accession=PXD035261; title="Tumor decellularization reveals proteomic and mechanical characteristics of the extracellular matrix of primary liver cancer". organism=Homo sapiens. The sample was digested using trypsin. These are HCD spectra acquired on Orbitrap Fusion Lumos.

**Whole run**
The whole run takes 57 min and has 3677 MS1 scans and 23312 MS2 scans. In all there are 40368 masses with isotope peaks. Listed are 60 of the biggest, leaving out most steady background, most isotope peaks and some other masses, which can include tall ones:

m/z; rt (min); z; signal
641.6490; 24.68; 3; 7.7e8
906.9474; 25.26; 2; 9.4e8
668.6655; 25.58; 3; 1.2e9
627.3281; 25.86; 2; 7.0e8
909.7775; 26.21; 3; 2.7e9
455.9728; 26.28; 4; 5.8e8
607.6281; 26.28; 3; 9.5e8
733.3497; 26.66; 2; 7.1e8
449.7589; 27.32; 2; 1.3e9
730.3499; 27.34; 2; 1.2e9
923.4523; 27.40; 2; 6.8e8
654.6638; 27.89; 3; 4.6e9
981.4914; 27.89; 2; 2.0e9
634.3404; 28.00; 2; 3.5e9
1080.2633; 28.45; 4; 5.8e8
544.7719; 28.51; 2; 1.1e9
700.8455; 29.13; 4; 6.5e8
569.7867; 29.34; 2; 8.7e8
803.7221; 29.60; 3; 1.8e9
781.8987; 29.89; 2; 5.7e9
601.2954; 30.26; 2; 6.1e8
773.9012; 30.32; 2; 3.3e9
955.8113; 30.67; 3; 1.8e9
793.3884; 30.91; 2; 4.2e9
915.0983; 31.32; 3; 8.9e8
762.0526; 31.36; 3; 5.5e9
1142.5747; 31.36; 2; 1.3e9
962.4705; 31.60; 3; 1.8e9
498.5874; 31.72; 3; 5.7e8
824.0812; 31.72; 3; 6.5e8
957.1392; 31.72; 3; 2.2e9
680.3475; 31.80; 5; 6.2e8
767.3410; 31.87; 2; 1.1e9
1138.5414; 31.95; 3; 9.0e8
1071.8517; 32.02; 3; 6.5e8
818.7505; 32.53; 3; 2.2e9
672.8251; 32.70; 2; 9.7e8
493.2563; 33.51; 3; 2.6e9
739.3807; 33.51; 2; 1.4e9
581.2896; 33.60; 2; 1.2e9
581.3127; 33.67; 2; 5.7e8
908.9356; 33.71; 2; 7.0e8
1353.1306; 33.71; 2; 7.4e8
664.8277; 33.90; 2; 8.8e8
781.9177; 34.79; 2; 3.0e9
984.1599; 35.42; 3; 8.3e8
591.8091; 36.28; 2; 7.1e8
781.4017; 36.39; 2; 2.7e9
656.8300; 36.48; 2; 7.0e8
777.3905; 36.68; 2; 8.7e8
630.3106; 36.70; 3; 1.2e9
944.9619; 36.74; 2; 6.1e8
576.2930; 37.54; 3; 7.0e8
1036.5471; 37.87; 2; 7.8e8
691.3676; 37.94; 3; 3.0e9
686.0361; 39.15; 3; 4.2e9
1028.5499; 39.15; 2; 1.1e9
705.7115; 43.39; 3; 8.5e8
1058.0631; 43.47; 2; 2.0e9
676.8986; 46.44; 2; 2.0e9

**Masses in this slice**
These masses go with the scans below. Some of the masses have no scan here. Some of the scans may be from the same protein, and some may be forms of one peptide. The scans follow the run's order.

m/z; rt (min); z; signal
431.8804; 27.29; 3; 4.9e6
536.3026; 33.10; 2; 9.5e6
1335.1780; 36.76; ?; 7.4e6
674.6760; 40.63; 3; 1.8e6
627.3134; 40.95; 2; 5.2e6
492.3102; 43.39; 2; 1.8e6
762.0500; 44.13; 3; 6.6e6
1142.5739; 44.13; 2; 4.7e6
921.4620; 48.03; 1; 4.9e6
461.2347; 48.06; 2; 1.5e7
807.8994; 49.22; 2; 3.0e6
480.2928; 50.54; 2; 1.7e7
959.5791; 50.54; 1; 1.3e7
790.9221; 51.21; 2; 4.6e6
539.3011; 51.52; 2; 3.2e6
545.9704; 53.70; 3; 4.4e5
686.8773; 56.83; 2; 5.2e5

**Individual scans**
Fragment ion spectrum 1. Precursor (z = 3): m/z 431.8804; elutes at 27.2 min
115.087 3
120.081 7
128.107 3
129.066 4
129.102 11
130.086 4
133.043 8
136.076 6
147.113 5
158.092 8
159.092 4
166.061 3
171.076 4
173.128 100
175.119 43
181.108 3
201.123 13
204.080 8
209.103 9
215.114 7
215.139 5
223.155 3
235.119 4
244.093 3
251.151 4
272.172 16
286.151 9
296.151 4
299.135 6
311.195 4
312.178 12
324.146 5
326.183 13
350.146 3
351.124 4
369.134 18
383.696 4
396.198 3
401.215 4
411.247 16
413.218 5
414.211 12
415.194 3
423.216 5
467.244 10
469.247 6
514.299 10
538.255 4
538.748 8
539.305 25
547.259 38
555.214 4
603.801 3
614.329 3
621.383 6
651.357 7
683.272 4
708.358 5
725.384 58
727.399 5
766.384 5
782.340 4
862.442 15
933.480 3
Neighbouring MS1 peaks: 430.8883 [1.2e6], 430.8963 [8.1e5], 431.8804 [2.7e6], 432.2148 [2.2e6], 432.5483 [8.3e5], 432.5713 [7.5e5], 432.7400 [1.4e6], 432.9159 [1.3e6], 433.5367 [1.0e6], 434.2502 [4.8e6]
Peak annotations: y1 +R at 175.119, y2 +H at 312.178, y3 +V at 411.247, y4 +Q at 539.305, y5 +W at 725.384, y6 +H at 862.442, y7 +A at 933.480, y7++ at 467.244, y8++ +C[Carbamidomethyl] at 547.259, y9++ +L at 603.801, b2 +SL at 201.123, y1-NH3 at 158.092, y5-NH3 at 708.358, y6-NH3++ at 423.216, y8-NH3++ at 538.748, a2 at 173.128, int AH-CO at 181.108, int AH at 209.103, int HW-CO at 296.151, int HW at 324.146, int C[Carbamidomethyl]AH at 369.134, int WQV at 414.211, int C[Carbamidomethyl]AHW at 555.214, immonium C(cam) at 133.043, immonium W at 159.092
Possible identities: {"SLC[Carbamidomethyl]AHWQVHR": 0.99}
Source protein: Collagen alpha-1(XIV) chain (COL14A1, Q05707)

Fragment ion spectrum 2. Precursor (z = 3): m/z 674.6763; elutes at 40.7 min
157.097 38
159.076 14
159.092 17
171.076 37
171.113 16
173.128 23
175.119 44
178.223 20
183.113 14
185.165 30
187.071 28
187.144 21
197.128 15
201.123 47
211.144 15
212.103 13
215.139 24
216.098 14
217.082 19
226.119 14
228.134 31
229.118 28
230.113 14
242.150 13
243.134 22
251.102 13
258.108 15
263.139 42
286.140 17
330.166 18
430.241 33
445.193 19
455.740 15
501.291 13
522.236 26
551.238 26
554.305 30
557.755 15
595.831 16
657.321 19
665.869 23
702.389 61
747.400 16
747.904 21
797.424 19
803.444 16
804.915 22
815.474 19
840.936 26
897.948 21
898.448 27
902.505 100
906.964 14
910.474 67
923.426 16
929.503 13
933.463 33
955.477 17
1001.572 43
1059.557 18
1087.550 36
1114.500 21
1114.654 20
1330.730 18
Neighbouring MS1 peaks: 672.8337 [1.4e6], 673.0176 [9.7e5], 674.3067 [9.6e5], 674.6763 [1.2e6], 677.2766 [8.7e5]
Peak annotations: y1 +R at 175.119, y4 +PSA at 430.241, y7 +GSK at 702.389, y8 +I at 815.474, y9 +S at 902.505, y10 +V at 1001.572, y10++ at 501.291, y11 +L at 1114.654, y13 +SE at 1330.730, y13++ at 665.869, y14++ +Y at 747.400, y15++ +D at 804.915, y17++ +DA at 897.948, y18++ +A at 933.463, b2 +GV at 157.097, b3 +A at 228.134, int ADA at 258.108, int VAD at 286.140, int SEL at 330.166, y14++ isotope at 747.904, y17++ isotope at 898.448
Possible identities: {"GVADADYSELVSIGSKPSAR": 0.99}
Source protein: Collagen alpha-1(XIV) chain (COL14A1, Q05707)

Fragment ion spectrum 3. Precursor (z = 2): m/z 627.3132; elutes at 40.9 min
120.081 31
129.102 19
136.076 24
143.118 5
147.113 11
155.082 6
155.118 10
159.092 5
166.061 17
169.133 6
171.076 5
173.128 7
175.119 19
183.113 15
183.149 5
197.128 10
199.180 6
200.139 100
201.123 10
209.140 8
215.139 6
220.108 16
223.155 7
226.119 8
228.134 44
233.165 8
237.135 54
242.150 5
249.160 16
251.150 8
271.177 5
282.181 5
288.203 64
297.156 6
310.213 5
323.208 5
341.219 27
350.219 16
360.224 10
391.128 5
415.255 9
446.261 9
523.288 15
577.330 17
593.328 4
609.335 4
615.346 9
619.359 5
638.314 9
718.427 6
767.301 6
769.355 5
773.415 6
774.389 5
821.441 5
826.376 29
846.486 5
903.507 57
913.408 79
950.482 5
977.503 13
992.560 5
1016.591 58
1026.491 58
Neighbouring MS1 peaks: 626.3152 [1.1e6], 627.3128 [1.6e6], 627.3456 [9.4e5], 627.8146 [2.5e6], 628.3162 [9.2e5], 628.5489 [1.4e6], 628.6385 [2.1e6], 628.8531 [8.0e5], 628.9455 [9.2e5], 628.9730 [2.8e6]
Peak annotations: y1 +K at 147.113, y3 +NV at 360.224, y4 +Y at 523.288, y5 +D at 638.314, y6 +M at 769.355, y7 +G at 826.376, y8 +S at 913.408, y9 +L at 1026.491, b2 +NL at 228.134, b3 +L at 341.219, y1-H2O at 129.102, b3-H2O at 323.208, a2 at 200.139, int SGMD at 391.128, immonium Y at 136.076
Possible identities: {"NLLSGMDYNVK": 0.99}
Source protein: Collagen alpha-1(XIV) chain (COL14A1, Q05707)

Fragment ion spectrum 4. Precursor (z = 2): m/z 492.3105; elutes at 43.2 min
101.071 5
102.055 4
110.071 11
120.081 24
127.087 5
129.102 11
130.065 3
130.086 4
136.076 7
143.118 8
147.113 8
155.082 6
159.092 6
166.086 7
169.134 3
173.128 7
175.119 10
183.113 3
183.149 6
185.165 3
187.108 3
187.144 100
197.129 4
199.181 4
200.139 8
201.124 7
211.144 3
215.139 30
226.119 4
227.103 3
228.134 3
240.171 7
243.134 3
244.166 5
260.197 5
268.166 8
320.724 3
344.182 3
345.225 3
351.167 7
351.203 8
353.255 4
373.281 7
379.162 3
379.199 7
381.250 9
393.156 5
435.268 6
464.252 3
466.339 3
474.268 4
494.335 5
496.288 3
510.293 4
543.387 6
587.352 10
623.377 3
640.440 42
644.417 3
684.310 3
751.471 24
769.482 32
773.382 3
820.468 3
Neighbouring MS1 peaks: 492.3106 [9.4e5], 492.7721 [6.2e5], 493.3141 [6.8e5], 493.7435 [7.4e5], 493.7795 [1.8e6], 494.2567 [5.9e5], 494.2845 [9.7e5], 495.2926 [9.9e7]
Peak annotations: y1 +K at 147.113, y2 +L at 260.197, y3 +L at 373.281, y5 +GL at 543.387, y6 +P at 640.440, y6++ at 320.724, y7 +E at 769.482, b2 +TI at 215.139, b3 +E at 344.182, y1-H2O at 129.102, y1-NH3 at 130.086, y7-H2O at 751.471, b2-H2O at 197.129, a2 at 187.144, int PG-CO at 127.087, int PG at 155.082, int EP at 227.103, int IE at 243.134, int PGL at 268.166, int PGLL at 381.250, int PGLLL at 494.335, immonium E at 102.055
Possible identities: {"TIEPGLLLK": 0.99}
Source protein: Tensin-1 (TNS1, Q9HBL0)

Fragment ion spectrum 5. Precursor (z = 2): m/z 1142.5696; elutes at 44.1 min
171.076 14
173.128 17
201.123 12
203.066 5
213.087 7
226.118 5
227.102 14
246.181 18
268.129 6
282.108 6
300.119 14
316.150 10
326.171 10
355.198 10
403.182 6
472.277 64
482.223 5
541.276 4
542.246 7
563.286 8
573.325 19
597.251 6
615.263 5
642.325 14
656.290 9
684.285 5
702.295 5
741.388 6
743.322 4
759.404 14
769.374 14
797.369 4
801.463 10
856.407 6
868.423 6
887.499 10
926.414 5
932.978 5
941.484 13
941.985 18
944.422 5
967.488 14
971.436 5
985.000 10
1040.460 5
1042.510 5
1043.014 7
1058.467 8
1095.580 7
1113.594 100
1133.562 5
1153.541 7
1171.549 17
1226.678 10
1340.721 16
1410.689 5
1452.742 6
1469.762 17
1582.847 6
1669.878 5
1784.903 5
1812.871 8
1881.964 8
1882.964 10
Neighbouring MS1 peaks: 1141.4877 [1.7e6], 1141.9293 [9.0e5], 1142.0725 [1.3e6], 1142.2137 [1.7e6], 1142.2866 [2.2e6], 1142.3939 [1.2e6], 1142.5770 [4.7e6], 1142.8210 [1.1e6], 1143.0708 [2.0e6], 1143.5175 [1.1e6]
Peak annotations: y2 +VK at 246.181, y4 +PE at 472.277, y5 +T at 573.325, y6 +W at 759.404, y7 +K at 887.499, y9 +PE at 1113.594, y10 +I at 1226.678, y11 +N at 1340.721, y12 +E at 1469.762, y13 +L at 1582.847, y14 +S at 1669.878, y15 +D at 1784.903, y16 +P at 1881.964, y16++ at 941.484, y17++ +S at 985.000, y18++ +D at 1042.510, b2 +SI at 201.123, b3 +D at 316.150, b4 +S at 403.182, b6 +PD at 615.263, b7 +S at 702.295, b9 +LE at 944.422, b10 +N at 1058.467, b11 +I at 1171.549, b15++ at 856.407, b16 +T at 1812.871, y6-H2O at 741.388, y9-H2O at 1095.580, y12-NH3 at 1452.742, y16-NH3++ at 932.978, b5-H2O at 482.223, b6-H2O at 597.251, b7-H2O at 684.285, b8-H2O at 797.369, b9-H2O at 926.414, b10-H2O at 1040.460, b11-H2O at 1153.541, a2 at 173.128, precursor-H2O++ at 1133.562, int DS at 203.066, int PD at 213.087, int PE at 227.102, int DSP-H2O at 282.108, int DSP at 300.119, int PEV at 326.171, int PEK at 355.198, int PEKW at 541.276, int PDSLE at 542.246, int PEKWT at 642.325, int PDSLEN at 656.290, y16++ isotope at 941.985, y18++ isotope at 1043.014, y16 isotope at 1882.964
Possible identities: {"SIDSPDSLENIPEKWTPEVK": 0.99}
Source protein: Transforming protein RhoA (RHOA, P61586) (or a close relative)

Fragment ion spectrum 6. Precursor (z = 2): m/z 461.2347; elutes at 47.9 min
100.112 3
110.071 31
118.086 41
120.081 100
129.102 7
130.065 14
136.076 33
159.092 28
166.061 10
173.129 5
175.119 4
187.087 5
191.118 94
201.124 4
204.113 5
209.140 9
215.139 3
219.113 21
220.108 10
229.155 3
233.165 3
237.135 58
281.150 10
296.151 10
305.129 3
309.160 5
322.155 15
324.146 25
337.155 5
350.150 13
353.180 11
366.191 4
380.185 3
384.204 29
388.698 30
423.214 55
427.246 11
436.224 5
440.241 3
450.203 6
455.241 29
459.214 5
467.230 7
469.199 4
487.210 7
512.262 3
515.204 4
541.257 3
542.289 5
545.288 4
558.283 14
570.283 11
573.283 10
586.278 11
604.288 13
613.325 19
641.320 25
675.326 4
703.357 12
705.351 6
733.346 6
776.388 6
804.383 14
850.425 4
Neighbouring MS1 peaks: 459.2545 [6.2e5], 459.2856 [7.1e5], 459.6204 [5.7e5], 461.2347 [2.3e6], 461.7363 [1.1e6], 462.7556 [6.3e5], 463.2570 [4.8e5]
Peak annotations: y1 +V at 118.086, y2 +Y at 281.150, y3 +W at 467.230, y4 +H at 604.288, y5 +V at 703.357, y6 +F at 850.425, b2 +AF at 219.113, b4 +VH at 455.241, b5 +W at 641.320, b6 +Y at 804.383, y4-H2O at 586.278, a2 at 191.118, a4 at 427.246, a5 at 613.325, a6 at 776.388, int VH-CO at 209.140, int VH at 237.135, int HW-CO at 296.151, int WY-CO at 322.155, int HW at 324.146, int WY at 350.150, int FVH at 384.204, int VHW at 423.214, int HWY at 487.210, int FVHW at 570.283, immonium H at 110.071, immonium F at 120.081, immonium Y at 136.076, immonium W at 159.092
Possible identities: {"AFVHWYV": 0.99}
Source protein: Tubulin alpha-1B chain (TUBA1B, P68363) (or a close relative)

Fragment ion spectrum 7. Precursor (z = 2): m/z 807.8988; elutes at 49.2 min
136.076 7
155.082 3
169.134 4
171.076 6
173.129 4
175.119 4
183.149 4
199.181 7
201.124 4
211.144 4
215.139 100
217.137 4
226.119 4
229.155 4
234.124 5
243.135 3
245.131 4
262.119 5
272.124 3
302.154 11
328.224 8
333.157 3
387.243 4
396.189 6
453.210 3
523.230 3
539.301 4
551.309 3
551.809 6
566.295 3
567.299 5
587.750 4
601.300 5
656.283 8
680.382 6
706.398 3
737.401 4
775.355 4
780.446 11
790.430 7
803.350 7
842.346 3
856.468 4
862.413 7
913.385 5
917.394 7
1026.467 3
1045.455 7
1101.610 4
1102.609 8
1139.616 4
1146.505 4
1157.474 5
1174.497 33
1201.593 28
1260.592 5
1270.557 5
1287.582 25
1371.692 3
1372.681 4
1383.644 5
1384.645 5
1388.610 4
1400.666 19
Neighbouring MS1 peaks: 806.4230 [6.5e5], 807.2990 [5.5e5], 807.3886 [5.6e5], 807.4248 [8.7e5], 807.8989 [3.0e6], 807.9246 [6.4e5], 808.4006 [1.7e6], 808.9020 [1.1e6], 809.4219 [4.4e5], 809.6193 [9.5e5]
Peak annotations: y2 +PV at 215.139, y3 +L at 328.224, b2 +NF at 262.119, b3 +A at 333.157, b6 +ADH at 656.283, b7 +F at 803.350, b8 +N at 917.394, b9 +Q at 1045.455, b9++ at 523.230, b10 +E at 1174.497, b10++ at 587.750, b11 +I at 1287.582, b12 +L at 1400.666, b10-NH3 at 1157.474, b11-NH3 at 1270.557, b12-NH3 at 1383.644, a2 at 234.124, a7 at 775.355, a10 at 1146.505, int LP-CO at 183.149, int LP at 211.144, int EI at 243.135, b12-NH3 isotope at 1384.645
Possible identities: {"NFAADHFNQEILPV": 0.99}
Source protein: Aspartate--tRNA ligase, mitochondrial (DARS2, Q6PI48)

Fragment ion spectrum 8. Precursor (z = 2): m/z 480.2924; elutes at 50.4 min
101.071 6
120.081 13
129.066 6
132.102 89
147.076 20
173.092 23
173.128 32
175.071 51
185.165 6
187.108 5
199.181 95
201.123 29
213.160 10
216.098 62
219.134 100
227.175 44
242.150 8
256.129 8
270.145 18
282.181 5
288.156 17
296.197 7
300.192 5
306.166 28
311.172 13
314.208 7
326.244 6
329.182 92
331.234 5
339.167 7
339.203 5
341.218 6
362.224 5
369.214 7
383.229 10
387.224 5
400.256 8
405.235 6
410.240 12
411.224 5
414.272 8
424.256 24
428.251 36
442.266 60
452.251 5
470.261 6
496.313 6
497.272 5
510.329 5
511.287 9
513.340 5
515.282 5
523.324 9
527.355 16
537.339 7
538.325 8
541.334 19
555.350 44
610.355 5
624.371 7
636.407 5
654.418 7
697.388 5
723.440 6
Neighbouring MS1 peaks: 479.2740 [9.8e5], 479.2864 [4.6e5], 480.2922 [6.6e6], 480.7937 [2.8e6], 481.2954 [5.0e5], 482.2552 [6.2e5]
Peak annotations: y1 +I at 132.102, y2 +S at 219.134, y3 +S at 306.166, y4 +V at 405.235, b2 +LI at 227.175, b3 +S at 314.208, b4 +Q at 442.266, b5 +I at 555.350, b6 +V at 654.418, y2-H2O at 201.123, y3-H2O at 288.156, y4-H2O at 387.224, b3-H2O at 296.197, b4-H2O at 424.256, b5-H2O at 537.339, b5-NH3 at 538.325, b6-H2O at 636.407, b7-H2O at 723.440, a2 at 199.181, a4 at 414.272, a5 at 527.355, int SS-CO at 147.076, int SS at 175.071, int IV-CO at 185.165, int VS at 187.108, int IV at 213.160, int SQ at 216.098, int QI at 242.150, int IVS-H2O at 282.181, int IVS at 300.192, int ISQ-H2O at 311.172, int ISQ at 329.182, int QIV at 341.218, int SQIV at 428.251, immonium Q at 101.071
Possible identities: {"LISQIVSSI": 0.99}
Source protein: Tubulin alpha-1B chain (TUBA1B, P68363) (or a close relative)

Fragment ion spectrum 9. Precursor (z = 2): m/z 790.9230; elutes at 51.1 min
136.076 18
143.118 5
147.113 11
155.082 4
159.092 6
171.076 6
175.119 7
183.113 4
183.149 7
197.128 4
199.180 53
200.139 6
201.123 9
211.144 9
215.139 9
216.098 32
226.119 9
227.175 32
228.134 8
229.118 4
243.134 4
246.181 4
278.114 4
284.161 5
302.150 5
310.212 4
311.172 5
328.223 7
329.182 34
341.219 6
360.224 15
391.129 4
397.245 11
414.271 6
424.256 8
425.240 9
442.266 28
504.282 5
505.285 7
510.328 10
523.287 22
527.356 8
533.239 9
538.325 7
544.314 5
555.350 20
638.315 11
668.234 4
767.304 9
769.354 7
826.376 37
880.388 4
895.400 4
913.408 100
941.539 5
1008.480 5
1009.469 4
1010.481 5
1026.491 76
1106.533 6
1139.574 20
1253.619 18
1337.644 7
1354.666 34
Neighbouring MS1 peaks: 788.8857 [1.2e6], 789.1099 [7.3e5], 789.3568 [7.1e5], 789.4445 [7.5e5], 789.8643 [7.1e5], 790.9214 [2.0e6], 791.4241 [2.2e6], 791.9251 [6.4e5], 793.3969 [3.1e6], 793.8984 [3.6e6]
Against scan 3, this peptide measures about 327.22 Da heavier. The peaks in common include scan 3's y1, y3, y4, y5, y6, y7, y8 and y9. Shifted by that mass: that scan's b2 to 555.350 (b5 here).
Peak annotations: y1 +K at 147.113, y2 +V at 246.181, y3 +N at 360.224, y4 +Y at 523.287, y5 +D at 638.315, y6 +M at 769.354, y7 +G at 826.376, y8 +S at 913.408, y9 +L at 1026.491, y10 +L at 1139.574, y11 +N at 1253.619, y12 +T at 1354.666, b2 +LI at 227.175, b3 +T at 328.223, b4 +N at 442.266, b5 +L at 555.350, y8-H2O at 895.400, y9-H2O at 1008.480, y9-NH3 at 1009.469, y12-NH3 at 1337.644, b3-H2O at 310.212, b4-H2O at 424.256, b4-NH3 at 425.240, b5-NH3 at 538.325, a2 at 199.180, a4 at 414.271, a5 at 527.356, int LS-H2O at 183.113, int IT-H2O at 197.128, int NL-CO at 200.139, int LS at 201.123, int IT at 215.139, int TN at 216.098, int NL at 228.134, int YN at 278.114, int ITN-H2O at 311.172, int ITN at 329.182, int NLL at 341.219, int SGMD at 391.129, immonium Y at 136.076, y9-NH3 isotope at 1010.481
Possible identities: {"LITNLLSGMDYNVK": 0.99}
Source protein: Collagen alpha-1(XIV) chain (COL14A1, Q05707)

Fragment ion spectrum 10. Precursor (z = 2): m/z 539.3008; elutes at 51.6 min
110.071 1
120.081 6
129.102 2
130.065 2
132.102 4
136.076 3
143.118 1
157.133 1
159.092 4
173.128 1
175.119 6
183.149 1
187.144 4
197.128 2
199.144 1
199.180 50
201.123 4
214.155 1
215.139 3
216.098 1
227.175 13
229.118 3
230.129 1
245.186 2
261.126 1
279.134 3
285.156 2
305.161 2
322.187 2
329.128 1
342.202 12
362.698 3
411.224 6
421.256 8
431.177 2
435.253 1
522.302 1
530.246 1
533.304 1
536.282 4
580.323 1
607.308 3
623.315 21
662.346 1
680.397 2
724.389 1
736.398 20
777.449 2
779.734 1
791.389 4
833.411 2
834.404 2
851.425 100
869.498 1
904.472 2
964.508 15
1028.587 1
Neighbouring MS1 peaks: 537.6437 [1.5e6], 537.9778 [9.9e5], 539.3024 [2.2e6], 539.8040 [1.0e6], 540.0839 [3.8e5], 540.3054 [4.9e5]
Peak annotations: y1 +R at 175.119, y2 +F at 322.187, y3 +V at 421.256, y4 +D at 536.282, y5 +S at 623.315, y6 +I at 736.398, y7 +D at 851.425, y8 +I at 964.508, b2 +II at 227.175, b3 +D at 342.202, y2-NH3 at 305.161, y7-H2O at 833.411, y7-NH3 at 834.404, a2 at 199.180, int IS-CO at 173.128, int IS at 201.123, int ID at 229.118, int DISD at 431.177, immonium F at 120.081
Possible identities: {"IIDISDVFR": 0.99}
Source protein: Aspartate--tRNA ligase, mitochondrial (DARS2, Q6PI48)
Further peaks fit a co-eluting peptide: QLWGLLIEETEKR (3+), giving y4 at 533.304, y5 at 662.346, y6 at 791.389, y7 at 904.472

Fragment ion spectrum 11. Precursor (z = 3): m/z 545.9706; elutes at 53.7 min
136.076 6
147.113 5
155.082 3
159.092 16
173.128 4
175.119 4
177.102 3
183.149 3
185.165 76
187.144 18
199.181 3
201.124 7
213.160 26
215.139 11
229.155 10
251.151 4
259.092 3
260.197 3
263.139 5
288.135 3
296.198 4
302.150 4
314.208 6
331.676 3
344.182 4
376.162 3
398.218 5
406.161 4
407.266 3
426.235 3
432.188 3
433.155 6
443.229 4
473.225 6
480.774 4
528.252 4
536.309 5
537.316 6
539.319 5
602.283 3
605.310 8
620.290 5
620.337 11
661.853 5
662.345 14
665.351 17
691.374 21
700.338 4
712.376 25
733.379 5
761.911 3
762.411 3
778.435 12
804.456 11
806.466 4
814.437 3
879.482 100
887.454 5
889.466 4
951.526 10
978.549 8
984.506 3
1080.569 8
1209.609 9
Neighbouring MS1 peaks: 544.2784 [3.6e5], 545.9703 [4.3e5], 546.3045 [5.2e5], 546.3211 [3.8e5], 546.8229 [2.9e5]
Peak annotations: y1 +R at 175.119, y5 at 662.345, y5++ at 331.676, y6 +A at 733.379, y8 +GP at 887.454, y9 +P at 984.506, b4 at 426.235, b5 +I at 539.319, y10-NH3 at 1080.569, immonium W at 159.092
Possible identities: {"PQTVILPGPAPWGFR": 0.90}
Source protein: PDZ and LIM domain protein 3 (PDLIM3, Q53GG5)

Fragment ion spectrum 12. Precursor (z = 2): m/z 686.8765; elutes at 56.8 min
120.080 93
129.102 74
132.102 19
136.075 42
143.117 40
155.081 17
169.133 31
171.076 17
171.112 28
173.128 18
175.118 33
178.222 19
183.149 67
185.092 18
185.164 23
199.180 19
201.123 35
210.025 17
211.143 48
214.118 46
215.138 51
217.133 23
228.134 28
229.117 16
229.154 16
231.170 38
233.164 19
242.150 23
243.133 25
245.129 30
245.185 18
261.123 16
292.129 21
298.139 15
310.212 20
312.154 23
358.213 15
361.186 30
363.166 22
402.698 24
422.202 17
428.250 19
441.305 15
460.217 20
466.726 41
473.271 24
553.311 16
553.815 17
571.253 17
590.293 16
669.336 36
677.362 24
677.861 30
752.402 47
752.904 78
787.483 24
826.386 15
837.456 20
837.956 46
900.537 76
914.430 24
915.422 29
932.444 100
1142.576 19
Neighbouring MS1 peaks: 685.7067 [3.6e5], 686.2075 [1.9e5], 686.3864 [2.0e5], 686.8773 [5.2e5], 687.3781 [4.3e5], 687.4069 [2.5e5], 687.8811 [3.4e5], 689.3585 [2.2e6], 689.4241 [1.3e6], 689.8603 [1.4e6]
Peak annotations: y1 +I at 132.102, y2 +V at 231.170, y4 +PL at 441.305, b2 +LS at 201.123, b5 +GGI at 428.250, b9 at 932.444, b11 +PL at 1142.576, b9-H2O at 914.430, b9-NH3 at 915.422, a2 at 173.128, int GGI at 228.134, int PLV at 310.212, immonium F at 120.080
Possible identities: {"LSGGIDFNQPLVI": 0.85}
Source protein: PDZ and LIM domain protein 3 (PDLIM3, Q53GG5)

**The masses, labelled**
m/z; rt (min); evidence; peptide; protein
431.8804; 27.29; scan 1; SLC[Carbamidomethyl]AHWQVHR; COL14A1
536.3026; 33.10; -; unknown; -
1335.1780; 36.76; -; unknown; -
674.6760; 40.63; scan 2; GVADADYSELVSIGSKPSAR; COL14A1
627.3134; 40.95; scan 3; NLLSGMDYNVK; COL14A1
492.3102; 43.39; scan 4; TIEPGLLLK; TNS1
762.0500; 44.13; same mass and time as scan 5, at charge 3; SIDSPDSLENIPEKWTPEVK; RHOA (or a close relative)
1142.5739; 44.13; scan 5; SIDSPDSLENIPEKWTPEVK; RHOA (or a close relative)
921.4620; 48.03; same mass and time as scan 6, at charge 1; AFVHWYV; TUBA1B (or a close relative)
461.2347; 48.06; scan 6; AFVHWYV; TUBA1B (or a close relative)
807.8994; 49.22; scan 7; NFAADHFNQEILPV; DARS2
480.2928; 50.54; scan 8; LISQIVSSI; TUBA1B (or a close relative)
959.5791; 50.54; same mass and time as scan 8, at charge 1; LISQIVSSI; TUBA1B (or a close relative)
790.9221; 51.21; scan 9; LITNLLSGMDYNVK; COL14A1
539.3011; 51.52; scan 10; IIDISDVFR; DARS2
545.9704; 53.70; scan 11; PQTVILPGPAPWGFR; PDLIM3
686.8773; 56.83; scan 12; LSGGIDFNQPLVI; PDLIM3

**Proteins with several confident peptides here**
- Scans 1, 2, 3 and 9: 4 peptides of Collagen alpha-1(XIV) chain (COL14A1, Q05707). These scans cover residues 885-898, 934-943 and 1168-1187 of its 1796 residues.
- Scans 6 and 8: 2 peptides of Tubulin alpha-1B chain (TUBA1B, P68363). These scans cover residues 230-238 and 403-409 of its 451 residues. Each could also come from a close relative.
- Scans 7 and 10: 2 peptides of Aspartate--tRNA ligase, mitochondrial (DARS2, Q6PI48). These scans cover residues 341-349 and 389-402 of its 645 residues.
- Scans 11 and 12: 2 peptides of PDZ and LIM domain protein 3 (PDLIM3, Q53GG5). These scans cover residues 2-29 of its 364 residues.